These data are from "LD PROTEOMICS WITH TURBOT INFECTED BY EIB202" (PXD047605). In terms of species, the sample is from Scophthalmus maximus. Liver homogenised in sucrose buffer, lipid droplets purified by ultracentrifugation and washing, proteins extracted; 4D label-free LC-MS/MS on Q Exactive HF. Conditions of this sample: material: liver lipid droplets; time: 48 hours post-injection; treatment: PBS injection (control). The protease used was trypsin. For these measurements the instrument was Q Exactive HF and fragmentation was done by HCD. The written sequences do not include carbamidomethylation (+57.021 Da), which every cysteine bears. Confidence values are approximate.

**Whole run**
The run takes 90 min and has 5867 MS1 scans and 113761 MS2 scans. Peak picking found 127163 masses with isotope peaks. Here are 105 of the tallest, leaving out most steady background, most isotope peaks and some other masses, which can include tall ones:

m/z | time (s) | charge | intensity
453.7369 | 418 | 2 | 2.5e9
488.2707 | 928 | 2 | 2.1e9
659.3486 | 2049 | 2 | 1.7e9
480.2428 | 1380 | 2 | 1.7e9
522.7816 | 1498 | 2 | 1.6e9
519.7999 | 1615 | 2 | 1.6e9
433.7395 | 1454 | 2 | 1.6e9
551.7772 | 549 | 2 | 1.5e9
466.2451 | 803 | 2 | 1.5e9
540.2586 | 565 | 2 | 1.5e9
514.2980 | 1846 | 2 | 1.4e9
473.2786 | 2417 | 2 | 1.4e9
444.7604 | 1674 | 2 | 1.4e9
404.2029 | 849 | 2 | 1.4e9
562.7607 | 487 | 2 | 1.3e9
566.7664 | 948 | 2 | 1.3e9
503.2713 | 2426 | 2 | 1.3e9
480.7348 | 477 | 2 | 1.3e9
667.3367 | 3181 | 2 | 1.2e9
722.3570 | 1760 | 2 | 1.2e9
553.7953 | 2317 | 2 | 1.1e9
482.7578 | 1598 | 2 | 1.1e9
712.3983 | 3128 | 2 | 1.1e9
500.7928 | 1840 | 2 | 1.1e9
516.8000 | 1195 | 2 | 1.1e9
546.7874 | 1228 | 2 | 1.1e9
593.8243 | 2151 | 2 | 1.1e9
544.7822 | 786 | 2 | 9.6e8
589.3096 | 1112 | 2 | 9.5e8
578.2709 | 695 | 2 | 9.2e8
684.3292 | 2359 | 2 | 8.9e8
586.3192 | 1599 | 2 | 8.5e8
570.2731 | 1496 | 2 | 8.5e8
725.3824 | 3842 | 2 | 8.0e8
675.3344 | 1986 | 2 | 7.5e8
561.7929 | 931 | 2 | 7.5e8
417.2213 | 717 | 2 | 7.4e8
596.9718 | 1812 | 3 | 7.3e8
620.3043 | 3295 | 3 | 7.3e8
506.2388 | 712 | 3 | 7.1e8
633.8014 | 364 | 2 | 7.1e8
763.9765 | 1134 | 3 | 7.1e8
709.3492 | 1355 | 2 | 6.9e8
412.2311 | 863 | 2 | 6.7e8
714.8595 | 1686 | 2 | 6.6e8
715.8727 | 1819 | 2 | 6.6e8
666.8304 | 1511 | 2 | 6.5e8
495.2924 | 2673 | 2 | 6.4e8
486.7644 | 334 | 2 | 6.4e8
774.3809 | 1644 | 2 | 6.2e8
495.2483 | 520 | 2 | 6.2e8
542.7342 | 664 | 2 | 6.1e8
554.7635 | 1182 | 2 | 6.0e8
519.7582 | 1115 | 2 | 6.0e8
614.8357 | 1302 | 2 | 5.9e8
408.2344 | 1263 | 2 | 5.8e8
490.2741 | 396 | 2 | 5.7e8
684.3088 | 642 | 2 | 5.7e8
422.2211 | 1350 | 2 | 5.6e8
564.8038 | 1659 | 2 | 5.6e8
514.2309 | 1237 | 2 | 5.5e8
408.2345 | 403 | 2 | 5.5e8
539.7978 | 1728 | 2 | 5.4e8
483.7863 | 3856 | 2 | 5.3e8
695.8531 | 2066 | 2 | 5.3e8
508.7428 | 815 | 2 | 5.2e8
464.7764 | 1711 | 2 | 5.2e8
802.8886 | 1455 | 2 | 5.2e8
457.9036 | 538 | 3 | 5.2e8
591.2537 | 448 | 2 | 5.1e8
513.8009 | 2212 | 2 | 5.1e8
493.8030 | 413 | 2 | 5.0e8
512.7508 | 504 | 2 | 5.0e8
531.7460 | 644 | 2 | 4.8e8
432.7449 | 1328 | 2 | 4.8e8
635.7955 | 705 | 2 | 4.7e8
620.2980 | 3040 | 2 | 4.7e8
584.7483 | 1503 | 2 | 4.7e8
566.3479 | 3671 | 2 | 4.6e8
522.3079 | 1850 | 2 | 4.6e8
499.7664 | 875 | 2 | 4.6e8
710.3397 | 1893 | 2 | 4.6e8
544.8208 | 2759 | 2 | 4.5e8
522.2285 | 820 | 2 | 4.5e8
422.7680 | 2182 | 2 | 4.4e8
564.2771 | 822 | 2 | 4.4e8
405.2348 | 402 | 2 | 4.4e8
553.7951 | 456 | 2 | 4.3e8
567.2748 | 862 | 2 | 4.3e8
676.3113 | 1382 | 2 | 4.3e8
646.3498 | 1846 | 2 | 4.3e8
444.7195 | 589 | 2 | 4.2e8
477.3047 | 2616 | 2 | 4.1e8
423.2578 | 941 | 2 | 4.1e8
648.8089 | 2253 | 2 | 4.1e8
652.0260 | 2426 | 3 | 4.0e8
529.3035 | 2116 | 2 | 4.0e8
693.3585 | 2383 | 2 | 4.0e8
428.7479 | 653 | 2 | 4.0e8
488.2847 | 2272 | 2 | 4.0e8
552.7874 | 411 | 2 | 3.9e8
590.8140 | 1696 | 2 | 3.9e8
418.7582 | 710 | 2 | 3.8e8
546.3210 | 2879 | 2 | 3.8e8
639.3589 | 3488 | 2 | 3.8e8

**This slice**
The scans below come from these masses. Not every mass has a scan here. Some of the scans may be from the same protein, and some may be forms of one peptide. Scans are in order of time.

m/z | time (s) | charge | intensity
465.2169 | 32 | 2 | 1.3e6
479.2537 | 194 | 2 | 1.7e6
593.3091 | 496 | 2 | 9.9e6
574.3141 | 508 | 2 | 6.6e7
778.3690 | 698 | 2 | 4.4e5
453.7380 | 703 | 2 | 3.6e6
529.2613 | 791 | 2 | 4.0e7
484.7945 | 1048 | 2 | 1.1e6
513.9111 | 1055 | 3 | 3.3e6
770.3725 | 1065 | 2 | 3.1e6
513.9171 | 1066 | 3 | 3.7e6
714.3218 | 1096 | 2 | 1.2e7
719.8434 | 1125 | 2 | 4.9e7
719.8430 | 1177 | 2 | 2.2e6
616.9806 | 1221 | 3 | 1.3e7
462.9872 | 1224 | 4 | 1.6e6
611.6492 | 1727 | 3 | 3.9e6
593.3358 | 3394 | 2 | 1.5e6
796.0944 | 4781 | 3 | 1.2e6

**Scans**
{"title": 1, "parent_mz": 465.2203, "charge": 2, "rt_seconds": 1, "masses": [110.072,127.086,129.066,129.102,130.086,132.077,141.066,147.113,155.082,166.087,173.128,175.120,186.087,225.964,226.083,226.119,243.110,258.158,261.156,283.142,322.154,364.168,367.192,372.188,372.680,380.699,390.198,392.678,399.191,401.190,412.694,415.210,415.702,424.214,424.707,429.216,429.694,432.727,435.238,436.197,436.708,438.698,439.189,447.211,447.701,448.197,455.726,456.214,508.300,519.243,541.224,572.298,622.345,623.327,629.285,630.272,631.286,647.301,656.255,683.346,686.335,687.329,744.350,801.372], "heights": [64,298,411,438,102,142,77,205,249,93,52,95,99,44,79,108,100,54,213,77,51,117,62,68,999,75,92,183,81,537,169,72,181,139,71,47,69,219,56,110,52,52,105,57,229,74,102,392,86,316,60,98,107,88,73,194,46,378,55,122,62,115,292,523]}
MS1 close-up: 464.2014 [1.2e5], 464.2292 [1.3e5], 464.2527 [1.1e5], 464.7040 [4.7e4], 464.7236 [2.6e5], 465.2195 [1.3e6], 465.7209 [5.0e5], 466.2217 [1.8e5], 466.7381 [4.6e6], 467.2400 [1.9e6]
Possible sequences:
#1 GAGPQEENK [firm, 99%]
Ion assignments: 127.086 internal-GP-CO | 129.066 b2 | 129.102 y1-H2O | 130.086 y1-NH3 | 147.113 y1 | 155.082 internal-GP | 186.087 b3 | 226.119 internal-PQ | 261.156 y2 | 283.142 b4 | 364.168 y6-NH3²⁺ | 372.188 y3-H2O | 372.680 y6²⁺ | 390.198 y3 | 392.678 y7-NH3²⁺ | 401.190 y7²⁺ | 436.708 y8²⁺ | 456.214 prec-H2O²⁺ | 519.243 y4 | 629.285 y5-H2O | 630.272 y5-NH3 | 647.301 y5 | 744.350 y6 | 801.372 y7

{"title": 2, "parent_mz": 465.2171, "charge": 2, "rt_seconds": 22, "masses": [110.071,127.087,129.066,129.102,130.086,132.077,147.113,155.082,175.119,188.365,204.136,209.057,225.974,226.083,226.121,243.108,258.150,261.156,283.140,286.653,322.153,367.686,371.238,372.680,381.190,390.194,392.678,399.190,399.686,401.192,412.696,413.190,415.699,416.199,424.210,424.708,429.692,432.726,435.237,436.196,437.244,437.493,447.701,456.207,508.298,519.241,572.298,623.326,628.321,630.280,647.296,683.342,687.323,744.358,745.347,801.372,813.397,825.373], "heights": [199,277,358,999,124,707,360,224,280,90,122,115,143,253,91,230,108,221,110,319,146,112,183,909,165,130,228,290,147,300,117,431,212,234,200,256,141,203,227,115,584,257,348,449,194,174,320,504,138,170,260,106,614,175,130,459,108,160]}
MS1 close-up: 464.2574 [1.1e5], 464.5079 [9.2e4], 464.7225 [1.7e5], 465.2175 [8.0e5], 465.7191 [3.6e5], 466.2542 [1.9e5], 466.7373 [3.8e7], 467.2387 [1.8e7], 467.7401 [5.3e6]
The same precursor as scan 1 and at about the same time. Recurring here: scan 1's y2, y3, y4, y5, y6, y6²⁺, y7 and y7²⁺.
Possible sequences:
#1 GAGPQEENK [good, 90%]
Ion assignments: 129.066 b2 | 129.102 y1-H2O | 130.086 y1-NH3 | 147.113 y1 | 226.121 internal-AGP | 261.156 y2 | 283.140 b4 | 372.680 y6²⁺ | 390.194 y3 | 392.678 y7-NH3²⁺ | 401.192 y7²⁺ | 456.207 prec-H2O²⁺ | 519.241 y4 | 630.280 y5-NH3 | 647.296 y5 | 744.358 y6 | 801.372 y7

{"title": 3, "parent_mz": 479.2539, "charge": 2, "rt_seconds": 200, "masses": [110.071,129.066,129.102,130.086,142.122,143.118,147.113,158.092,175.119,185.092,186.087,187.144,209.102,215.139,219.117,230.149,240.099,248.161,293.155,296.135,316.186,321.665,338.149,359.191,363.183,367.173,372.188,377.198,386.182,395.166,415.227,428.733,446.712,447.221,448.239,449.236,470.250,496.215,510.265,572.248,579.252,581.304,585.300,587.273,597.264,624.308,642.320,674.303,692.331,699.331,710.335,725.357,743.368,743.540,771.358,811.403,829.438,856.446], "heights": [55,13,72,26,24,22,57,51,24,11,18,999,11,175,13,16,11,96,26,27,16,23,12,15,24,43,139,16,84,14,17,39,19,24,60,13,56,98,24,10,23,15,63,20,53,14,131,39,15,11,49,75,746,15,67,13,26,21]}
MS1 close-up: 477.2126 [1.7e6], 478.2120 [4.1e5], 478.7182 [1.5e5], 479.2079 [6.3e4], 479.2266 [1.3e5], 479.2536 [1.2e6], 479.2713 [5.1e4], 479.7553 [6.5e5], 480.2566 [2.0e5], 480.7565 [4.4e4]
Possible sequences:
#1 TITGHAETK [firm, 99%]
Ion assignments: 110.071 imm. H | 129.102 y1-H2O | 130.086 y1-NH3 | 147.113 y1 | 187.144 a2 | 209.102 internal-HA | 215.139 b2 | 230.149 y2-H2O | 248.161 y2 | 293.155 y5²⁺ | 296.135 internal-TGH | 316.186 b3 | 321.665 y6²⁺ | 338.149 internal-HAE | 359.191 y3-H2O | 363.183 y7-H2O²⁺ | 367.173 internal-TGHA | 372.188 y7²⁺ | 377.198 y3 | 395.166 internal-GHAE | 428.733 y8²⁺ | 448.239 y4 | 470.250 prec-H2O²⁺ | 510.265 b5 | 581.304 b6 | 585.300 y5 | 624.308 y6-H2O | 642.320 y6 | 692.331 b7-H2O | 725.357 y7-H2O | 743.368 y7 | 811.403 b8 | 856.446 y8

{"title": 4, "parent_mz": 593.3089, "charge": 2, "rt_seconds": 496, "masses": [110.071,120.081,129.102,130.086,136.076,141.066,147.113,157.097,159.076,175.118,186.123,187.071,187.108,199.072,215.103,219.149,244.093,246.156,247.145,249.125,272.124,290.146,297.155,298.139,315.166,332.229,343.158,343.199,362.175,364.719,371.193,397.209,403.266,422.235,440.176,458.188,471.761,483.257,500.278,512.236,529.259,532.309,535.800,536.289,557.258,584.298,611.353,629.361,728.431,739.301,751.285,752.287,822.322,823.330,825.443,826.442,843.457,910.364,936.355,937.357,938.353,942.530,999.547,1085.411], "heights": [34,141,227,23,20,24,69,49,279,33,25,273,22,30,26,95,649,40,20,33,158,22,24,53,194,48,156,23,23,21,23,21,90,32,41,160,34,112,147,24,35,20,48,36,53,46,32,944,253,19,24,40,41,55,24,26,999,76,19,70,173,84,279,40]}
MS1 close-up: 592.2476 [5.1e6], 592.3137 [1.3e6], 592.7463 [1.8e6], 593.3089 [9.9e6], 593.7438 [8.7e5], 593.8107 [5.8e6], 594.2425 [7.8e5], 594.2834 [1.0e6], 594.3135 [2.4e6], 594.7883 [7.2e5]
Possible sequences:
#1 DAGVDVPEAGKK [firm, 99%]
Ion assignments: 129.102 y1-H2O | 130.086 y1-NH3 | 147.113 y1 | 157.097 internal-GV | 159.076 a2 | 186.123 internal-GK | 187.071 b2 | 187.108 internal-VD-CO | 215.103 internal-VD | 244.093 b3 | 272.124 internal-GVD | 298.139 internal-PEA | 315.166 a4 | 332.229 y3 | 343.158 b4 | 364.719 y7²⁺ | 371.193 internal-GVDV | 397.209 internal-VPEA | 403.266 y4 | 422.235 y8²⁺ | 440.176 b5-H2O | 458.188 b5 | 471.761 y9²⁺ | 483.257 internal-PEAGK | 500.278 y10²⁺ | 529.259 a6 | 532.309 y5 | 535.800 y11²⁺ | 557.258 b6 | 584.298 prec-H2O²⁺ | 611.353 y6-H2O | 629.361 y6 | 728.431 y7 | 825.443 y8-H2O | 843.457 y8 | 942.530 y9 | 999.547 y10

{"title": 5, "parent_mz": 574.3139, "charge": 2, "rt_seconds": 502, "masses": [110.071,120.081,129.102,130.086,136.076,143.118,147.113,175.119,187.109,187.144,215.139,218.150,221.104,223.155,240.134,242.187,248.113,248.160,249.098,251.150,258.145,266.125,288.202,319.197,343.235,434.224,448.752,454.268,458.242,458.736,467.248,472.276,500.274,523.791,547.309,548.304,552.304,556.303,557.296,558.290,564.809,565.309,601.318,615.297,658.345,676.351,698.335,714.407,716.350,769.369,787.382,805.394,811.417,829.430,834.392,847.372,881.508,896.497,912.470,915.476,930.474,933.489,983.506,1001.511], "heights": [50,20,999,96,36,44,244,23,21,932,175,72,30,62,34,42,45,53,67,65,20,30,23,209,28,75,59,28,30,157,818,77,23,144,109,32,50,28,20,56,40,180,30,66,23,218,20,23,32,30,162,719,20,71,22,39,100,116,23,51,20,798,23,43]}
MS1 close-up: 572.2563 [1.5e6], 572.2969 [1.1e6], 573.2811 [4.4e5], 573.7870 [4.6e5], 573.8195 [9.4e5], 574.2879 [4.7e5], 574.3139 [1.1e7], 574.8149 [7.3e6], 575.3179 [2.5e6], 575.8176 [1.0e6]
Possible sequences:
#1 TLKEELDTAK [firm, 99%]
Ion assignments: 129.102 y1-H2O | 130.086 y1-NH3 | 147.113 y1 | 187.144 a2 | 215.139 b2 | 218.150 y2 | 240.134 internal-KE-H2O | 242.187 internal-LK | 258.145 internal-KE | 319.197 y3 | 343.235 b3 | 434.224 y4 | 454.268 b4-H2O | 458.242 y8-H2O²⁺ | 458.736 y8-NH3²⁺ | 467.248 y8²⁺ | 472.276 b4 | 500.274 internal-LKEE | 523.791 y9²⁺ | 547.309 y5 | 565.309 prec-H2O²⁺ | 601.318 b5 | 658.345 y6-H2O | 676.351 y6 | 714.407 b6 | 787.382 y7-H2O | 805.394 y7 | 811.417 b7-H2O | 829.430 b7 | 912.470 b8-H2O | 915.476 y8-H2O | 930.474 b8 | 933.489 y8 | 983.506 b9-H2O | 1001.511 b9

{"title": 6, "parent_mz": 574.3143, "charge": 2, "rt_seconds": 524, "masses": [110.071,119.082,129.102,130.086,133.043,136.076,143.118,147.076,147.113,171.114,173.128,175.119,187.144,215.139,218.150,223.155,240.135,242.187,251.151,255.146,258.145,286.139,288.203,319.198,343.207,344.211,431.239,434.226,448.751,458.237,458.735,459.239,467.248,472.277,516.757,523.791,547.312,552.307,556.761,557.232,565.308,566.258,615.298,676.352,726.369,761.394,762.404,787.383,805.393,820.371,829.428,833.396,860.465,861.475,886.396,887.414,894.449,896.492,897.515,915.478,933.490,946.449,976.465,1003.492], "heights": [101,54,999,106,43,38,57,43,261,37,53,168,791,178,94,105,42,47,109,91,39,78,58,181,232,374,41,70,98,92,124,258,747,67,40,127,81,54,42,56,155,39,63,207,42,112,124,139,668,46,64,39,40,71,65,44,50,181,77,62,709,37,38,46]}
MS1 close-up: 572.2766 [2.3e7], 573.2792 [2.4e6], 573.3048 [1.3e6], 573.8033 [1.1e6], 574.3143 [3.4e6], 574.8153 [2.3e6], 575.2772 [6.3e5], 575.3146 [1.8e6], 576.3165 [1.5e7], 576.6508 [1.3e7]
Same precursor as scan 5 and at about the same time. Shared peaks include that scan's y3, y4, y5, y6, y7, y8, y8²⁺ and y9²⁺.
Possible sequences:
#1 TLKEELDTAK [firm, 99%]
Ion assignments: 129.102 y1-H2O | 130.086 y1-NH3 | 147.113 y1 | 187.144 a2 | 215.139 b2 | 218.150 y2 | 240.135 internal-KE-H2O | 242.187 internal-LK | 258.145 internal-KE | 319.198 y3 | 434.226 y4 | 458.735 y8-NH3²⁺ | 467.248 y8²⁺ | 472.277 b4 | 523.791 y9²⁺ | 547.312 y5 | 565.308 prec-H2O²⁺ | 676.352 y6 | 787.383 y7-H2O | 805.393 y7 | 829.428 b7 | 915.478 y8-H2O | 933.490 y8

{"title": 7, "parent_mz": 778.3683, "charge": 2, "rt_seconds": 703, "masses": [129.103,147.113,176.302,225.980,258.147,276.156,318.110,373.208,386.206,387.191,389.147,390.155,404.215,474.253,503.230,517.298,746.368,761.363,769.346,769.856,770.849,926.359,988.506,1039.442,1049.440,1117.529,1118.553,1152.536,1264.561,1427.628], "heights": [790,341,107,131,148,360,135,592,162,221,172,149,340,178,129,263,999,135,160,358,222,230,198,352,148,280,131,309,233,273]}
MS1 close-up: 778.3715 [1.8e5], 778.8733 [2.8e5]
Possible sequences:
#1 KYM(+15.99)EDNELLQEK [firm, 99%]
Ion assignments: 129.103 y1-H2O | 147.113 y1 | 258.147 y2-H2O | 276.156 y2 | 386.206 y3-H2O | 387.191 y3-NH3 | 390.155 b6-H2O²⁺ | 404.215 y3 | 517.298 y4 | 746.368 prec-CH4SO²⁺ | 769.856 prec-NH3²⁺ | 926.359 b7 | 988.506 y8 | 1039.442 b8 | 1117.529 y9 | 1152.536 b9 | 1264.561 y10 | 1427.628 y11

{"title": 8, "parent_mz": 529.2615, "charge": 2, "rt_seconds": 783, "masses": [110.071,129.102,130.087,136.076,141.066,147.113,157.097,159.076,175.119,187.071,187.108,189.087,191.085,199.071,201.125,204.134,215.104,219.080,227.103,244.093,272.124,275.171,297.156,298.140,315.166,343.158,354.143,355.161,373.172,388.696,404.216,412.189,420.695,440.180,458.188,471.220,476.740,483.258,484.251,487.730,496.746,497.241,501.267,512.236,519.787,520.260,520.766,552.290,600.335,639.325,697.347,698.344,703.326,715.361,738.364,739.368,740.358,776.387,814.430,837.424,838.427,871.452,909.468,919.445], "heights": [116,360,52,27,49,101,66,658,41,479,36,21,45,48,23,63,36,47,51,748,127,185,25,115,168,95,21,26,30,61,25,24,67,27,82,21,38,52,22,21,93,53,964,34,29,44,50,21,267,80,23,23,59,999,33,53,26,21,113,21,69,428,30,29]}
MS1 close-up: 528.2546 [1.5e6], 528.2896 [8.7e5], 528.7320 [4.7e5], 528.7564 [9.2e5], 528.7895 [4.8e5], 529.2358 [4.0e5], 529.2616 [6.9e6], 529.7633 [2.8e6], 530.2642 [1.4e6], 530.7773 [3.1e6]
Compared with scan 4, this peptide measures about 128.09 Da lighter. The peaks in common include that scan's b2, b3, b4, b5 and y1. Shifted by that mass: scan 4's y3 to 204.134 (y2 here), y4 to 275.171 (y3 here), y5 to 404.216 (y4 here), y6 to 501.267 (y5 here), y7 to 600.335 (y6 here).
Possible sequences:
#1 DAGVDVPEAGK [firm, 99%]
Ion assignments: 129.102 y1-H2O | 130.087 y1-NH3 | 147.113 y1 | 157.097 internal-GV | 159.076 a2 | 187.071 b2 | 187.108 y2-NH3 | 204.134 y2 | 215.104 internal-VD | 227.103 internal-PE | 244.093 b3 | 272.124 internal-GVD | 275.171 y3 | 298.140 internal-PEA | 315.166 a4 | 343.158 b4 | 355.161 internal-PEAG | 404.216 y4 | 440.180 b5-H2O | 458.188 b5 | 483.258 y5-H2O | 501.267 y5 | 520.260 prec-H2O²⁺ | 520.766 prec-H2O²⁺ iso1 | 600.335 y6 | 697.347 y7-H2O | 715.361 y7 | 814.430 y8 | 871.452 y9

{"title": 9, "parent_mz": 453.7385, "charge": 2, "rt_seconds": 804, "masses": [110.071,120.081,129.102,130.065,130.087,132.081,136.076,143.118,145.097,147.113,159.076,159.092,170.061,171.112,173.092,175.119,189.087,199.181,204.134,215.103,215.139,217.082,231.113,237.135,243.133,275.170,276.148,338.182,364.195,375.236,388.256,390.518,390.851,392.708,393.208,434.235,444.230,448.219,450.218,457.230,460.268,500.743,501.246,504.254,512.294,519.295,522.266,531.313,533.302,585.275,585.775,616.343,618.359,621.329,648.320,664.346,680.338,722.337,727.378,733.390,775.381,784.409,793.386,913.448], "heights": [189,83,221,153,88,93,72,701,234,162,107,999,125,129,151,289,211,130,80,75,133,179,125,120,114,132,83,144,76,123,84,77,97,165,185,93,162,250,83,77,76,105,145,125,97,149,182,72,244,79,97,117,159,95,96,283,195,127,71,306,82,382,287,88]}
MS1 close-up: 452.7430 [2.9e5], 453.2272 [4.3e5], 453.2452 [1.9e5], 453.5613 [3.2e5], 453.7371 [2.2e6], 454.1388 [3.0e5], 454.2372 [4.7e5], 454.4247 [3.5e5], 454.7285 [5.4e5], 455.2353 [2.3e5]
Possible sequences:
#1 LEMVTSAR [good, 90%]
Ion assignments: 175.119 y1 | 215.139 a2 | 243.133 b2 | 434.235 y4 | 533.302 y5 | 664.346 y6 | 775.381 y7-H2O | 793.386 y7
Likely co-fragmented peptide: ATDVMIAGK/2 at m/z 453.24, with 147.113 y1 | 173.092 b2 | 204.134 y2 | 275.170 y3 | 388.256 y4 | 519.295 y5 | 618.359 y6 | 733.390 y7

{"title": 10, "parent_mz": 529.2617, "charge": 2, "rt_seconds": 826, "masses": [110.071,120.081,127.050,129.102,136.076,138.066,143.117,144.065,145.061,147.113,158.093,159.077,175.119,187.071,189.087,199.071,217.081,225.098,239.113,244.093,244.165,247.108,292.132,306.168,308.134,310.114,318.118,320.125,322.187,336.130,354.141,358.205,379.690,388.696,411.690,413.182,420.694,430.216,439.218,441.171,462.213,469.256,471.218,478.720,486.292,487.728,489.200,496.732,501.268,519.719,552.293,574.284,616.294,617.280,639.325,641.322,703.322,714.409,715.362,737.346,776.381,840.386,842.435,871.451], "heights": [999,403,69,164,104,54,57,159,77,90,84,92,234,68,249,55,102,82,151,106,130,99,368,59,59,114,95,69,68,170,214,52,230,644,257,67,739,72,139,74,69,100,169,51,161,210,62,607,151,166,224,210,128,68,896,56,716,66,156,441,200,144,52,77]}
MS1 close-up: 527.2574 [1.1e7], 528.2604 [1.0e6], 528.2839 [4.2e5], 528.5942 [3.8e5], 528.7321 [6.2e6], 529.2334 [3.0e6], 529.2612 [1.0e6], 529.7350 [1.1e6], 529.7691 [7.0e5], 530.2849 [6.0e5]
Same precursor as scan 8. The peaks in common include that scan's b2, b3, y1, y5, y7 and y9.
Possible sequences:
#1 DAGVDVPEAGK [good, 90%]
Ion assignments: 129.102 y1-H2O | 147.113 y1 | 159.077 a2 | 187.071 b2 | 244.093 b3 | 501.268 y5 | 715.362 y7 | 871.451 y9
Likely co-fragmented peptide: DTHSM(+15.99)FFR/2 at m/z 528.73, with 175.119 y1 | 217.081 b2 | 322.187 y2 | 354.141 b3 | 441.171 b4 | 469.256 y3 | 616.294 y4 | 703.322 y5 | 840.386 y6

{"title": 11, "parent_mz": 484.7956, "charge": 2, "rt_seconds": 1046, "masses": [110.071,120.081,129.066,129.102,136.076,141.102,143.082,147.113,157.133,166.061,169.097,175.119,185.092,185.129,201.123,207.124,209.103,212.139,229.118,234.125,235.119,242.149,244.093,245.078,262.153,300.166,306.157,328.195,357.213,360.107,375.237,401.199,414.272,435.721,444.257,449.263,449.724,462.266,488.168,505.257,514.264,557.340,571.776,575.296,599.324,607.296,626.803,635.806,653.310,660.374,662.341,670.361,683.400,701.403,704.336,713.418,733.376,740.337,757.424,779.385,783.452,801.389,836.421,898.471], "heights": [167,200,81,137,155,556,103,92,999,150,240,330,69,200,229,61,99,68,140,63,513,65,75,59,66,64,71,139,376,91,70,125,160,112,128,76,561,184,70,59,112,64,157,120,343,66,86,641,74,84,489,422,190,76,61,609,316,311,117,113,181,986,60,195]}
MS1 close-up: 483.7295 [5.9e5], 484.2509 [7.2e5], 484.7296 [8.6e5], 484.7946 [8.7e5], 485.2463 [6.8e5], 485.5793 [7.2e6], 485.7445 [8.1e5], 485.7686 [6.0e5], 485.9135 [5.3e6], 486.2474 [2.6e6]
Possible sequences:
#1 AAIPTTPVAK [tentative, 40%]
Ion assignments: 129.102 y1-H2O | 143.082 b2 | 147.113 y1 | 201.123 y2-NH3 | 357.213 y7²⁺ | 414.272 y4 | 713.418 y7
Likely co-fragmented peptide: AIGADEDLAHSSIR/3 at m/z 485.58, with 175.119 y1 | 185.129 b2 | 242.149 b3 | 375.237 y3 | 462.266 y4 | 599.324 y5 | 670.361 y6 | 783.452 y7 | 898.471 y8

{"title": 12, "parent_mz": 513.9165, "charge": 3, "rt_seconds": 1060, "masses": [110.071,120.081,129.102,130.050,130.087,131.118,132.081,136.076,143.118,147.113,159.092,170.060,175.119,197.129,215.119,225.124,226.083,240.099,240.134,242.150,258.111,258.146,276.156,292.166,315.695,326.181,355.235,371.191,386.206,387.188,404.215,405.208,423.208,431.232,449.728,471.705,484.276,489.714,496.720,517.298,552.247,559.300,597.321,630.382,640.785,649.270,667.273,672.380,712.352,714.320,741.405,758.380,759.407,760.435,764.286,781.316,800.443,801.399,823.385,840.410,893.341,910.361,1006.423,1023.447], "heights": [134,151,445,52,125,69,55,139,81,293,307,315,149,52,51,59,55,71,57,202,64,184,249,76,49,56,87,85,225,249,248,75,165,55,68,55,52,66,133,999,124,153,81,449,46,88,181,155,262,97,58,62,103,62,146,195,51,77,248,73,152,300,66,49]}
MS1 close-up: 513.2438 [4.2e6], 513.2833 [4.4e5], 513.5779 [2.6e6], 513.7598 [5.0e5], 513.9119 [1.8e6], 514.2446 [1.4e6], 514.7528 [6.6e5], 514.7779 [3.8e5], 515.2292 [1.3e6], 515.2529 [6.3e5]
Compared with scan 7, this peptide measures about 15.99 Da lighter. Recurring here: that scan's y1, y2, y3 and y4. Moved by the same mass: scan 7's b7 to 910.361, b8 to 1023.447.
Possible sequences:
#1 KYMEDNELLQEK [firm, 99%]
Ion assignments: 129.102 y1-H2O | 130.087 y1-NH3 | 136.076 imm. Y | 147.113 y1 | 240.099 internal-QE-H2O | 242.150 internal-LQ | 258.111 internal-QE | 258.146 y2-H2O | 276.156 y2 | 292.166 b2 | 315.695 y5²⁺ | 355.235 internal-LLQ | 371.191 internal-LQE | 386.206 y3-H2O | 387.188 y3-NH3 | 404.215 y3 | 423.208 b3 | 484.276 internal-ELLQ | 517.298 y4 | 552.247 b4 | 630.382 y5 | 649.270 b5-H2O | 667.273 b5 | 764.286 b6-NH3 | 781.316 b6 | 893.341 b7-NH3 | 910.361 b7 | 1006.423 b8-NH3 | 1023.447 b8

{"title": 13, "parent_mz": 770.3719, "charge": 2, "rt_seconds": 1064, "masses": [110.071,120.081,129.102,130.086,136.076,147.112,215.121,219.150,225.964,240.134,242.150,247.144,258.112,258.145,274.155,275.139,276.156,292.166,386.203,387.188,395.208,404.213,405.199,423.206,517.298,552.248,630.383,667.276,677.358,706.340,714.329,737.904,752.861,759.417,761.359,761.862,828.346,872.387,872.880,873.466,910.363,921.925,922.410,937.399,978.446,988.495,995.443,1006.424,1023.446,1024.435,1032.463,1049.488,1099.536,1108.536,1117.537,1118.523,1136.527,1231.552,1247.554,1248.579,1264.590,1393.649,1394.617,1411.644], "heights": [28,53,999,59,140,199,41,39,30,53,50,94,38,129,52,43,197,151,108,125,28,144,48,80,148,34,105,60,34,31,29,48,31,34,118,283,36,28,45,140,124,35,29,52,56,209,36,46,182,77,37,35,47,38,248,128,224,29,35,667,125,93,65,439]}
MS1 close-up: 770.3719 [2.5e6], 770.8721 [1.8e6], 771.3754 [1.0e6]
The same neutral mass as scan 12, in a different charge state and at about the same time. The peaks in common include that scan's b5, b7, b8, y1, y2, y3, y4 and y5.
Possible sequences:
#1 KYMEDNELLQEK [firm, 99%]
Ion assignments: 129.102 y1-H2O | 130.086 y1-NH3 | 136.076 imm. Y | 147.112 y1 | 242.150 internal-LQ | 258.145 y2-H2O | 274.155 b2-H2O | 275.139 b2-NH3 | 276.156 y2 | 292.166 b2 | 386.203 y3-H2O | 387.188 y3-NH3 | 395.208 a3 | 404.213 y3 | 405.199 b3-H2O | 423.206 b3 | 517.298 y4 | 552.248 b4 | 630.383 y5 | 667.276 b5 | 761.359 prec-H2O²⁺ | 761.862 prec-NH3²⁺ | 873.466 y7 | 910.363 b7 | 988.495 y8 | 1006.424 b8-NH3 | 1023.446 b8 | 1099.536 y9-H2O | 1108.536 a9 | 1117.537 y9 | 1118.523 b9-H2O | 1136.527 b9 | 1231.552 y10-NH3 | 1247.554 b10-NH3 | 1248.579 y10 | 1264.590 b10 | 1394.617 y11-NH3 | 1411.644 y11

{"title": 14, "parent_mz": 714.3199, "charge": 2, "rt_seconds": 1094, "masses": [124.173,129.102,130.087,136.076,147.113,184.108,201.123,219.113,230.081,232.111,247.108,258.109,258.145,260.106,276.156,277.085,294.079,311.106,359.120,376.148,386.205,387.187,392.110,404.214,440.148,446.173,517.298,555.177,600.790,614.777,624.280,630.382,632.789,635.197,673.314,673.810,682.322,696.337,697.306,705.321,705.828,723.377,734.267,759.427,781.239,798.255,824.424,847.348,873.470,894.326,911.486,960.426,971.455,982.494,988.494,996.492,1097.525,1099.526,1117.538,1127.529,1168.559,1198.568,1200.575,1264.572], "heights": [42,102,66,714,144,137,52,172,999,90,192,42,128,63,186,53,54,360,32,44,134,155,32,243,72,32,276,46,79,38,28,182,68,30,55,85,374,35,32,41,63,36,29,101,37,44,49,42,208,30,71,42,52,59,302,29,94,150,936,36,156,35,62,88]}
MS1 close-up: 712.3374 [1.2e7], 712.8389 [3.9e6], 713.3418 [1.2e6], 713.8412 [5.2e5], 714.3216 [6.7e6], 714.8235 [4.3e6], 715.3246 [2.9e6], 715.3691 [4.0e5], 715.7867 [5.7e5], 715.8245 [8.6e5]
Compared with scan 7, this peptide measures about 128.10 Da lighter. The peaks in common include that scan's y1, y2, y3, y4, y8, y9 and y10. Shifted by that mass: scan 7's b7 to 798.255 (b6 here).
Possible sequences:
#1 YM(+15.99)EDNELLQEK [firm, 99%]
Ion assignments: 129.102 y1-H2O | 130.087 y1-NH3 | 136.076 imm. Y | 147.113 y1 | 247.108 b2-CH4SO | 258.109 internal-QE | 258.145 y2-H2O | 276.156 y2 | 277.085 internal-M(+15.99)E | 311.106 b2 | 359.120 internal-EDN | 376.148 b3-CH4SO | 386.205 y3-H2O | 387.187 y3-NH3 | 392.110 internal-M(+15.99)ED | 404.214 y3 | 440.148 b3 | 517.298 y4 | 555.177 b4 | 600.790 y10-CH4SO²⁺ | 624.280 y10-NH3²⁺ | 630.382 y5 | 632.789 y10²⁺ | 682.322 prec-CH4SO²⁺ | 705.321 prec-H2O²⁺ | 705.828 prec-H2O²⁺ iso1 | 734.267 b6-CH4SO | 759.427 y6 | 781.239 b6-NH3 | 798.255 b6 | 847.348 b7-CH4SO | 873.470 y7 | 894.326 b7-NH3 | 960.426 b8-CH4SO | 988.494 y8 | 1099.526 y9-H2O | 1117.538 y9 | 1200.575 y10-CH4SO | 1264.572 y10

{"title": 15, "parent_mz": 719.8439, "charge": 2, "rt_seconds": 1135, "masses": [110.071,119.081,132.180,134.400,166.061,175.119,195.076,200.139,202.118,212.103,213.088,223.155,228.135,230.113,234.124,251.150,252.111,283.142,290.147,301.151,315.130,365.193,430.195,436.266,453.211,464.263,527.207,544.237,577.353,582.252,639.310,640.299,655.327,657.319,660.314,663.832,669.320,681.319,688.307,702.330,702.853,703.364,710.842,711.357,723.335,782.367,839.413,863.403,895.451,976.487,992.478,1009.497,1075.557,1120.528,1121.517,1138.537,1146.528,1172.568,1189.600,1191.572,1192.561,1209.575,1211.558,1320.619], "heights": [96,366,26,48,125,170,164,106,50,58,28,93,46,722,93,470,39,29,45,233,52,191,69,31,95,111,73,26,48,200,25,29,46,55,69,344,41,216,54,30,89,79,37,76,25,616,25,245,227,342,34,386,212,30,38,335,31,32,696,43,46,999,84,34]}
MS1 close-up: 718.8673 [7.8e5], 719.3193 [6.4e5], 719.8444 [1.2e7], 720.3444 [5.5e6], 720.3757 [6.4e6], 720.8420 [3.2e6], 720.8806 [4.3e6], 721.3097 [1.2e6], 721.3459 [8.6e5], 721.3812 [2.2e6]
Possible sequences:
#1 TQAENLTVEYDR [firm, 99%]
Ion assignments: 175.119 y1 | 200.139 internal-NL-CO | 202.118 a2 | 212.103 b2-H2O | 213.088 b2-NH3 | 228.135 internal-NL | 230.113 b2 | 283.142 b3-H2O | 290.147 y2 | 301.151 b3 | 315.130 internal-AEN | 430.195 b4 | 453.211 y3 | 527.207 b5-NH3 | 544.237 b5 | 582.252 y4 | 639.310 b6-H2O | 640.299 b6-NH3 | 657.319 b6 | 660.314 y11-H2O²⁺ | 669.320 y11²⁺ | 681.319 y5 | 710.842 prec-H2O²⁺ | 782.367 y6 | 895.451 y7 | 1009.497 y8 | 1120.528 y9-H2O | 1121.517 y9-NH3 | 1138.537 y9 | 1191.572 y10-H2O | 1209.575 y10
Likely co-fragmented peptide: LHNVICTNELAR/2 at m/z 720.38, with 251.150 b2 | 365.193 b3 | 464.263 b4 | 863.403 y7 | 976.487 y8 | 1075.557 y9 | 1189.600 y10

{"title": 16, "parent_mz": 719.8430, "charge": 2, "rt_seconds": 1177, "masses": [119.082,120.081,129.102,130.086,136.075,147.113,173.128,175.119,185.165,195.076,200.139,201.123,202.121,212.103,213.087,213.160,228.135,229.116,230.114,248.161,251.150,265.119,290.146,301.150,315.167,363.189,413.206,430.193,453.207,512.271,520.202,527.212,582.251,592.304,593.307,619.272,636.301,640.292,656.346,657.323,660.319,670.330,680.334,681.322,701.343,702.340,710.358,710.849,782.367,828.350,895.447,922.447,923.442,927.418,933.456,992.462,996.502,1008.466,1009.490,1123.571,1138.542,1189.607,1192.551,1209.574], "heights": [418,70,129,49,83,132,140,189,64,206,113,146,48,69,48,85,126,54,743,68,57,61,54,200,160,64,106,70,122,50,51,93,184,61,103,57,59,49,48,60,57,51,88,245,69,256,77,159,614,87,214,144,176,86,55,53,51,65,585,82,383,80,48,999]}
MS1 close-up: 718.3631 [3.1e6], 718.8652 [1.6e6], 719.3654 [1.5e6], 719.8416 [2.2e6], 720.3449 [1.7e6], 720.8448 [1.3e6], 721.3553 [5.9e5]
Same precursor as scan 15. Shared peaks include that scan's y3, y4, y5, y6, y7, y8, y9 and y10.
Possible sequences:
#1 TQAENLTVEYDR [firm, 99%]
Ion assignments: 136.075 imm. Y | 173.128 internal-TV-CO | 175.119 y1 | 200.139 internal-NL-CO | 201.123 internal-TV | 202.121 a2 | 212.103 b2-H2O | 213.087 b2-NH3 | 228.135 internal-NL | 229.116 internal-VE | 230.114 b2 | 290.146 y2 | 301.150 b3 | 430.193 b4 | 453.207 y3 | 527.212 b5-NH3 | 582.251 y4 | 640.292 b6-NH3 | 657.323 b6 | 660.319 y11-H2O²⁺ | 681.322 y5 | 710.849 prec-H2O²⁺ | 782.367 y6 | 895.447 y7 | 992.462 y8-NH3 | 1009.490 y8 | 1138.542 y9 | 1192.551 y10-NH3 | 1209.574 y10

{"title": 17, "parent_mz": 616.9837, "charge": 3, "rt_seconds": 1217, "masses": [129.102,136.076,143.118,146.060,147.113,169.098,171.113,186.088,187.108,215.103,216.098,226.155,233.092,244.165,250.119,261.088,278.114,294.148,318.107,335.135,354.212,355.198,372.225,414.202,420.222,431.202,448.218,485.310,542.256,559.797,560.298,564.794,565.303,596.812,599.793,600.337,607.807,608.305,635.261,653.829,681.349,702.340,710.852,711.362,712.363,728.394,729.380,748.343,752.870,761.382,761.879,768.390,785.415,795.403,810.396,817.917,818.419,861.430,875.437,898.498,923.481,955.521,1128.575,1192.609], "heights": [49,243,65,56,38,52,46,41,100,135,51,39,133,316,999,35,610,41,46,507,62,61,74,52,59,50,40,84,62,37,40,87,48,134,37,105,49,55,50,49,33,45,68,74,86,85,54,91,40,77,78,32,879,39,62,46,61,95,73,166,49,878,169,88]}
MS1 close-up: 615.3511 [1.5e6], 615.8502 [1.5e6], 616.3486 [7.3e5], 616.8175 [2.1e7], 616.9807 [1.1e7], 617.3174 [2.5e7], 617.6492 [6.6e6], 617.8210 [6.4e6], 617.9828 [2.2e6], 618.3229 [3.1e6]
Possible sequences:
#1 VDLTNNPTAIEHIHM(+15.99)K [good, 90%]
Ion assignments: 129.102 y1-H2O | 147.113 y1 | 187.108 a2 | 215.103 b2 | 294.148 y2 | 431.202 y3 | 596.812 y10²⁺ | 653.829 y11²⁺ | 681.349 y5 | 702.340 y12-NH3²⁺ | 710.852 y12²⁺ | 729.380 y13-CH4SO²⁺ | 752.870 y13-NH3²⁺ | 761.382 y13²⁺ | 761.879 y13²⁺ iso1 | 810.396 y6 | 817.917 y14²⁺ | 818.419 y14²⁺ iso1 | 875.437 y15²⁺ | 923.481 y7 | 1192.609 y10
Likely co-fragmented peptide: NYGIGQDIQPK/2 at m/z 616.82, with 244.165 y2 | 278.114 b2 | 335.135 b3 | 372.225 y3 | 448.218 b4 | 485.310 y4 | 600.337 y5 | 728.394 y6 | 785.415 y7 | 898.498 y8 | 955.521 y9

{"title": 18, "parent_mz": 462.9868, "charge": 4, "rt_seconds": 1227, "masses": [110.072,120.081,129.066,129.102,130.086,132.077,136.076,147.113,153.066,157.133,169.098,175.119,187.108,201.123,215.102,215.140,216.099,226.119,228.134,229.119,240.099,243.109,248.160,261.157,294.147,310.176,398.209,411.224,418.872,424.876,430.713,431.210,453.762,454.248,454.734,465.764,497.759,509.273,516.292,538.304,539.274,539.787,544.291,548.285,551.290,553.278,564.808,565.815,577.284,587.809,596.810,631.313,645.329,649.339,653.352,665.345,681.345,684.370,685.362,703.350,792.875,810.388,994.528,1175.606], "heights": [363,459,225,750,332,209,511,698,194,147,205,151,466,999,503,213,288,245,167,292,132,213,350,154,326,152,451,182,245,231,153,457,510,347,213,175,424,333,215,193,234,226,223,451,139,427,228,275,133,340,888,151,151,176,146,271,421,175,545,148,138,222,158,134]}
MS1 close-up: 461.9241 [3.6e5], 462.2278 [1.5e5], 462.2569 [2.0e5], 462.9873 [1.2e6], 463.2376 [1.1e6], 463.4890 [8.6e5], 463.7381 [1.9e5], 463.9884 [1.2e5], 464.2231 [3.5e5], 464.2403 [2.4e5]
Same neutral mass as scan 17, at another charge and at about the same time. Recurring here: that scan's b2, y1, y2, y3, y5, y6 and y10²⁺.
Possible sequences:
#1 VDLTNNPTAIEHIHM(+15.99)K [firm, 99%]
Ion assignments: 110.072 imm. H | 129.102 y1-H2O | 130.086 y1-NH3 | 147.113 y1 | 187.108 a2 | 215.102 b2 | 294.147 y2 | 310.176 b3-H2O | 398.209 y10³⁺ | 411.224 b4-H2O | 431.210 y3 | 465.764 y8-CH4SO²⁺ | 497.759 y8²⁺ | 539.274 y9-H2O²⁺ | 544.291 y4 | 548.285 y9²⁺ | 564.808 y10-CH4SO²⁺ | 587.809 y10-H2O²⁺ | 596.810 y10²⁺ | 681.345 y5 | 810.388 y6

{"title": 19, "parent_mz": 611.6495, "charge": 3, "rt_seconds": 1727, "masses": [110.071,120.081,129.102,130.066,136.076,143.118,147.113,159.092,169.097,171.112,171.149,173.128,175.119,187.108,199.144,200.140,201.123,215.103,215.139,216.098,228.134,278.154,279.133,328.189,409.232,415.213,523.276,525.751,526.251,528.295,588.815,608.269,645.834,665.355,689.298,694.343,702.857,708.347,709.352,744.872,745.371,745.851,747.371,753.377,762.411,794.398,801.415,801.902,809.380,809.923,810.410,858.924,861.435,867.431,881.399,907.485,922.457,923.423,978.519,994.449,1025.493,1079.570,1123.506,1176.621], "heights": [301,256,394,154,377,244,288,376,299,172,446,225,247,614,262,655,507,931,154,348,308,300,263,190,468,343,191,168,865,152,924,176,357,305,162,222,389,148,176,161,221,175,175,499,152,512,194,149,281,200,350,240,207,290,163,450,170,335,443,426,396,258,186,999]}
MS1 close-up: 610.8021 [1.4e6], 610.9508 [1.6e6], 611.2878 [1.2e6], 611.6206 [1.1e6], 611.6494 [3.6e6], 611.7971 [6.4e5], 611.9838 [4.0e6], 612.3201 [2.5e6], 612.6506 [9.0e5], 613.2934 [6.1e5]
Relative to scan 18, the neutral mass is about 15.99 Da lighter. The peaks in common include scan 18's b2 and y1. Shifted by that mass: scan 18's y2 to 278.154, y3 to 415.213, y4 to 528.295, y5 to 665.355, y6 to 794.398.
Possible sequences:
#1 VDLTNNPTAIEHIHMK [firm, 99%]
Ion assignments: 110.071 imm. H | 129.102 y1-H2O | 147.113 y1 | 187.108 a2 | 215.103 b2 | 215.139 internal-LT | 216.098 internal-TN | 278.154 y2 | 328.189 b3 | 415.213 y3 | 526.251 b5-NH3 | 528.295 y4 | 588.815 y10²⁺ | 645.834 y11²⁺ | 665.355 y5 | 694.343 y12-NH3²⁺ | 702.857 y12²⁺ | 744.872 y13-NH3²⁺ | 745.371 y13-NH3²⁺ iso1 | 753.377 y13²⁺ | 794.398 y6 | 801.415 y14-NH3²⁺ | 809.923 y14²⁺ | 858.924 y15-NH3²⁺ | 867.431 y15²⁺ | 907.485 y7 | 978.519 y8 | 1079.570 y9 | 1176.621 y10
Likely co-fragmented peptide: AGNVLHDGWGDWNPHR/3 at m/z 610.95, with 175.119 y1 | 409.232 y3 | 523.276 y4 | 709.352 y5 | 881.399 y7

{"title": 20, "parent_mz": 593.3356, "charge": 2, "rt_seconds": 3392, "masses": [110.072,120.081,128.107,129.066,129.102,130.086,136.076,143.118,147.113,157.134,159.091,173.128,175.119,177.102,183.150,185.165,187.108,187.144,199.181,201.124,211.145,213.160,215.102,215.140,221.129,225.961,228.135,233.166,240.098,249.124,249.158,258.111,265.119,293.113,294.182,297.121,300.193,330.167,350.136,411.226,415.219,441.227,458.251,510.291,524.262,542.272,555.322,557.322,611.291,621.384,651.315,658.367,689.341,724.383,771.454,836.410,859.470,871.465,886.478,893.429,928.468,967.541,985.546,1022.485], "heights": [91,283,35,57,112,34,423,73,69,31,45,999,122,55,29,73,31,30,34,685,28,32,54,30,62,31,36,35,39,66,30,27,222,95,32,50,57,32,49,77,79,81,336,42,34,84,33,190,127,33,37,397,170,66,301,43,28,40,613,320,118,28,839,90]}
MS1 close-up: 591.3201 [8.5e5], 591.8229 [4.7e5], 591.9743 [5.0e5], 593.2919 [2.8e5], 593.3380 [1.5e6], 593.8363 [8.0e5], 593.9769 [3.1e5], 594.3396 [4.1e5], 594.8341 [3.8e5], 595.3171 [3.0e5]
Possible sequences:
#1 TVVDLTVPWR [firm, 99%]
Ion assignments: 159.091 imm. W | 173.128 a2 | 175.119 y1 | 187.108 internal-VD-CO | 187.144 internal-LT-CO | 201.124 b2 | 215.102 internal-VD | 215.140 internal-LT | 300.193 b3 | 330.167 internal-DLT | 415.219 b4 | 441.227 y3-NH3 | 458.251 y3 | 510.291 b5-H2O | 557.322 y4 | 658.367 y5 | 771.454 y6 | 886.478 y7 | 967.541 y8-H2O | 985.546 y8
Likely co-fragmented peptide: YEGFFGFYR/2 at m/z 593.27, with 293.113 b2 | 350.136 b3 | 542.272 y4 | 689.341 y5 | 836.410 y6 | 893.429 y7

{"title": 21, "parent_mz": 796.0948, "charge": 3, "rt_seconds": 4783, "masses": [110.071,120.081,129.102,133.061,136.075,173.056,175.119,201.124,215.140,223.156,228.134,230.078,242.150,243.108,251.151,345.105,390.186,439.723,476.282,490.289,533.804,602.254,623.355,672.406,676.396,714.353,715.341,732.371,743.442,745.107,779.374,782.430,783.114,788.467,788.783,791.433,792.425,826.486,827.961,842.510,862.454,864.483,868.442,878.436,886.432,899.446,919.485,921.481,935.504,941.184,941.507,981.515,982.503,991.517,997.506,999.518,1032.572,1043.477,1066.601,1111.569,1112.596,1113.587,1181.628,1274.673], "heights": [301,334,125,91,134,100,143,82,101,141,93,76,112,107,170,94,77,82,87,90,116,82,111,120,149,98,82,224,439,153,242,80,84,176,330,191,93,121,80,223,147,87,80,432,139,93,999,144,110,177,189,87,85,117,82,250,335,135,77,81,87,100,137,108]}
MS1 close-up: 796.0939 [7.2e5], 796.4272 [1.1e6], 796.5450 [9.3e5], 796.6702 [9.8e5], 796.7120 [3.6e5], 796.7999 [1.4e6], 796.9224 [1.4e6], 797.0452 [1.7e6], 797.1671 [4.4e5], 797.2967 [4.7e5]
Possible sequences:
#1 QLTEM(+15.99)LPGILNQLGADSLTSLR [firm, 99%]
Ion assignments: 175.119 y1 | 242.150 b2 | 476.282 y4 | 602.254 b5-NH3 | 623.355 internal-PGILNQ | 676.396 y6 | 714.353 b6-H2O | 715.341 b6-NH3 | 732.371 b6 | 791.433 y7 | 827.961 y16²⁺ | 862.454 y8 | 886.432 b8 | 919.485 y9 | 981.515 b9-H2O | 982.503 b9-NH3 | 999.518 b9 | 1032.572 y10 | 1112.596 b10 | 1274.673 y12

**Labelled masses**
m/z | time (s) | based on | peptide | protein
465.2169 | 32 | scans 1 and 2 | GAGPQEENK | Endoplasmic reticulum transmembrane protein (A0A6A4SVE5)
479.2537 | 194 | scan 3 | TITGHAETK | Transcription factor BTF3 (A0A6A4SUK8)
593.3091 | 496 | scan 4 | DAGVDVPEAGKK | Endoplasmic reticulum transmembrane protein (A0A6A4SVE5)
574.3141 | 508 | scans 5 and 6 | TLKEELDTAK | Endoplasmic reticulum transmembrane protein (A0A6A4SVE5)
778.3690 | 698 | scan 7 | KYM(+15.99)EDNELLQEK | Endoplasmic reticulum transmembrane protein (A0A6A4SVE5)
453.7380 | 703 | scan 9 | LEMVTSAR | Tether containing UBX domain for GLUT4 (A0A6A4SW36)
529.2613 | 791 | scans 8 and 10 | DAGVDVPEAGK | Endoplasmic reticulum transmembrane protein (A0A6A4SVE5)
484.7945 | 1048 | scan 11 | AAIPTTPVAK (only a guess) | Tether containing UBX domain for GLUT4 (A0A6A4SW36), if the peptide is right
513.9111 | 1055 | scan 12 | KYMEDNELLQEK | Endoplasmic reticulum transmembrane protein (A0A6A4SVE5)
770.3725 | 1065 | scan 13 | KYMEDNELLQEK | Endoplasmic reticulum transmembrane protein (A0A6A4SVE5)
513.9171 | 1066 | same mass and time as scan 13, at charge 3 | KYMEDNELLQEK | Endoplasmic reticulum transmembrane protein (A0A6A4SVE5)
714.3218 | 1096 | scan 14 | YM(+15.99)EDNELLQEK | Endoplasmic reticulum transmembrane protein (A0A6A4SVE5)
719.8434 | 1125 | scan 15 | TQAENLTVEYDR | Endoplasmic reticulum transmembrane protein (A0A6A4SVE5)
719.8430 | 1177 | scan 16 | TQAENLTVEYDR | Endoplasmic reticulum transmembrane protein (A0A6A4SVE5)
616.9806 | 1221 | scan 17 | VDLTNNPTAIEHIHM(+15.99)K | Endoplasmic reticulum transmembrane protein (A0A6A4SVE5)
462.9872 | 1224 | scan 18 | VDLTNNPTAIEHIHM(+15.99)K | Endoplasmic reticulum transmembrane protein (A0A6A4SVE5)
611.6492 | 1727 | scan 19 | VDLTNNPTAIEHIHMK | Endoplasmic reticulum transmembrane protein (A0A6A4SVE5)
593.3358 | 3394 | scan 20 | TVVDLTVPWR | Tether containing UBX domain for GLUT4 (A0A6A4SW36)
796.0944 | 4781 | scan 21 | QLTEM(+15.99)LPGILNQLGADSLTSLR | Transcription factor BTF3 (A0A6A4SUK8)

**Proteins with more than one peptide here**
- Scans 1, 2, 4, 5, 6, 7, 8, 10, 12, 13, 14, 15, 16, 17, 18 and 19: 8 peptides of Endoplasmic reticulum transmembrane protein (F2P81_011380, A0A6A4SVE5). These scans cover residues 111-126, 180-191, 194-214, 222-231 and 246-257 of its 286 residues.
- Scans 3 and 21: 2 peptides of Transcription factor BTF3 (F2P81_009400, A0A6A4SUK8). These scans cover residues 109-139 of its 182 residues.
- Scans 9 and 20: 2 peptides of Tether containing UBX domain for GLUT4 (F2P81_010601, A0A6A4SW36). These scans cover residues 53-62 and 72-79 of its 861 residues. Scan 11 may belong here too.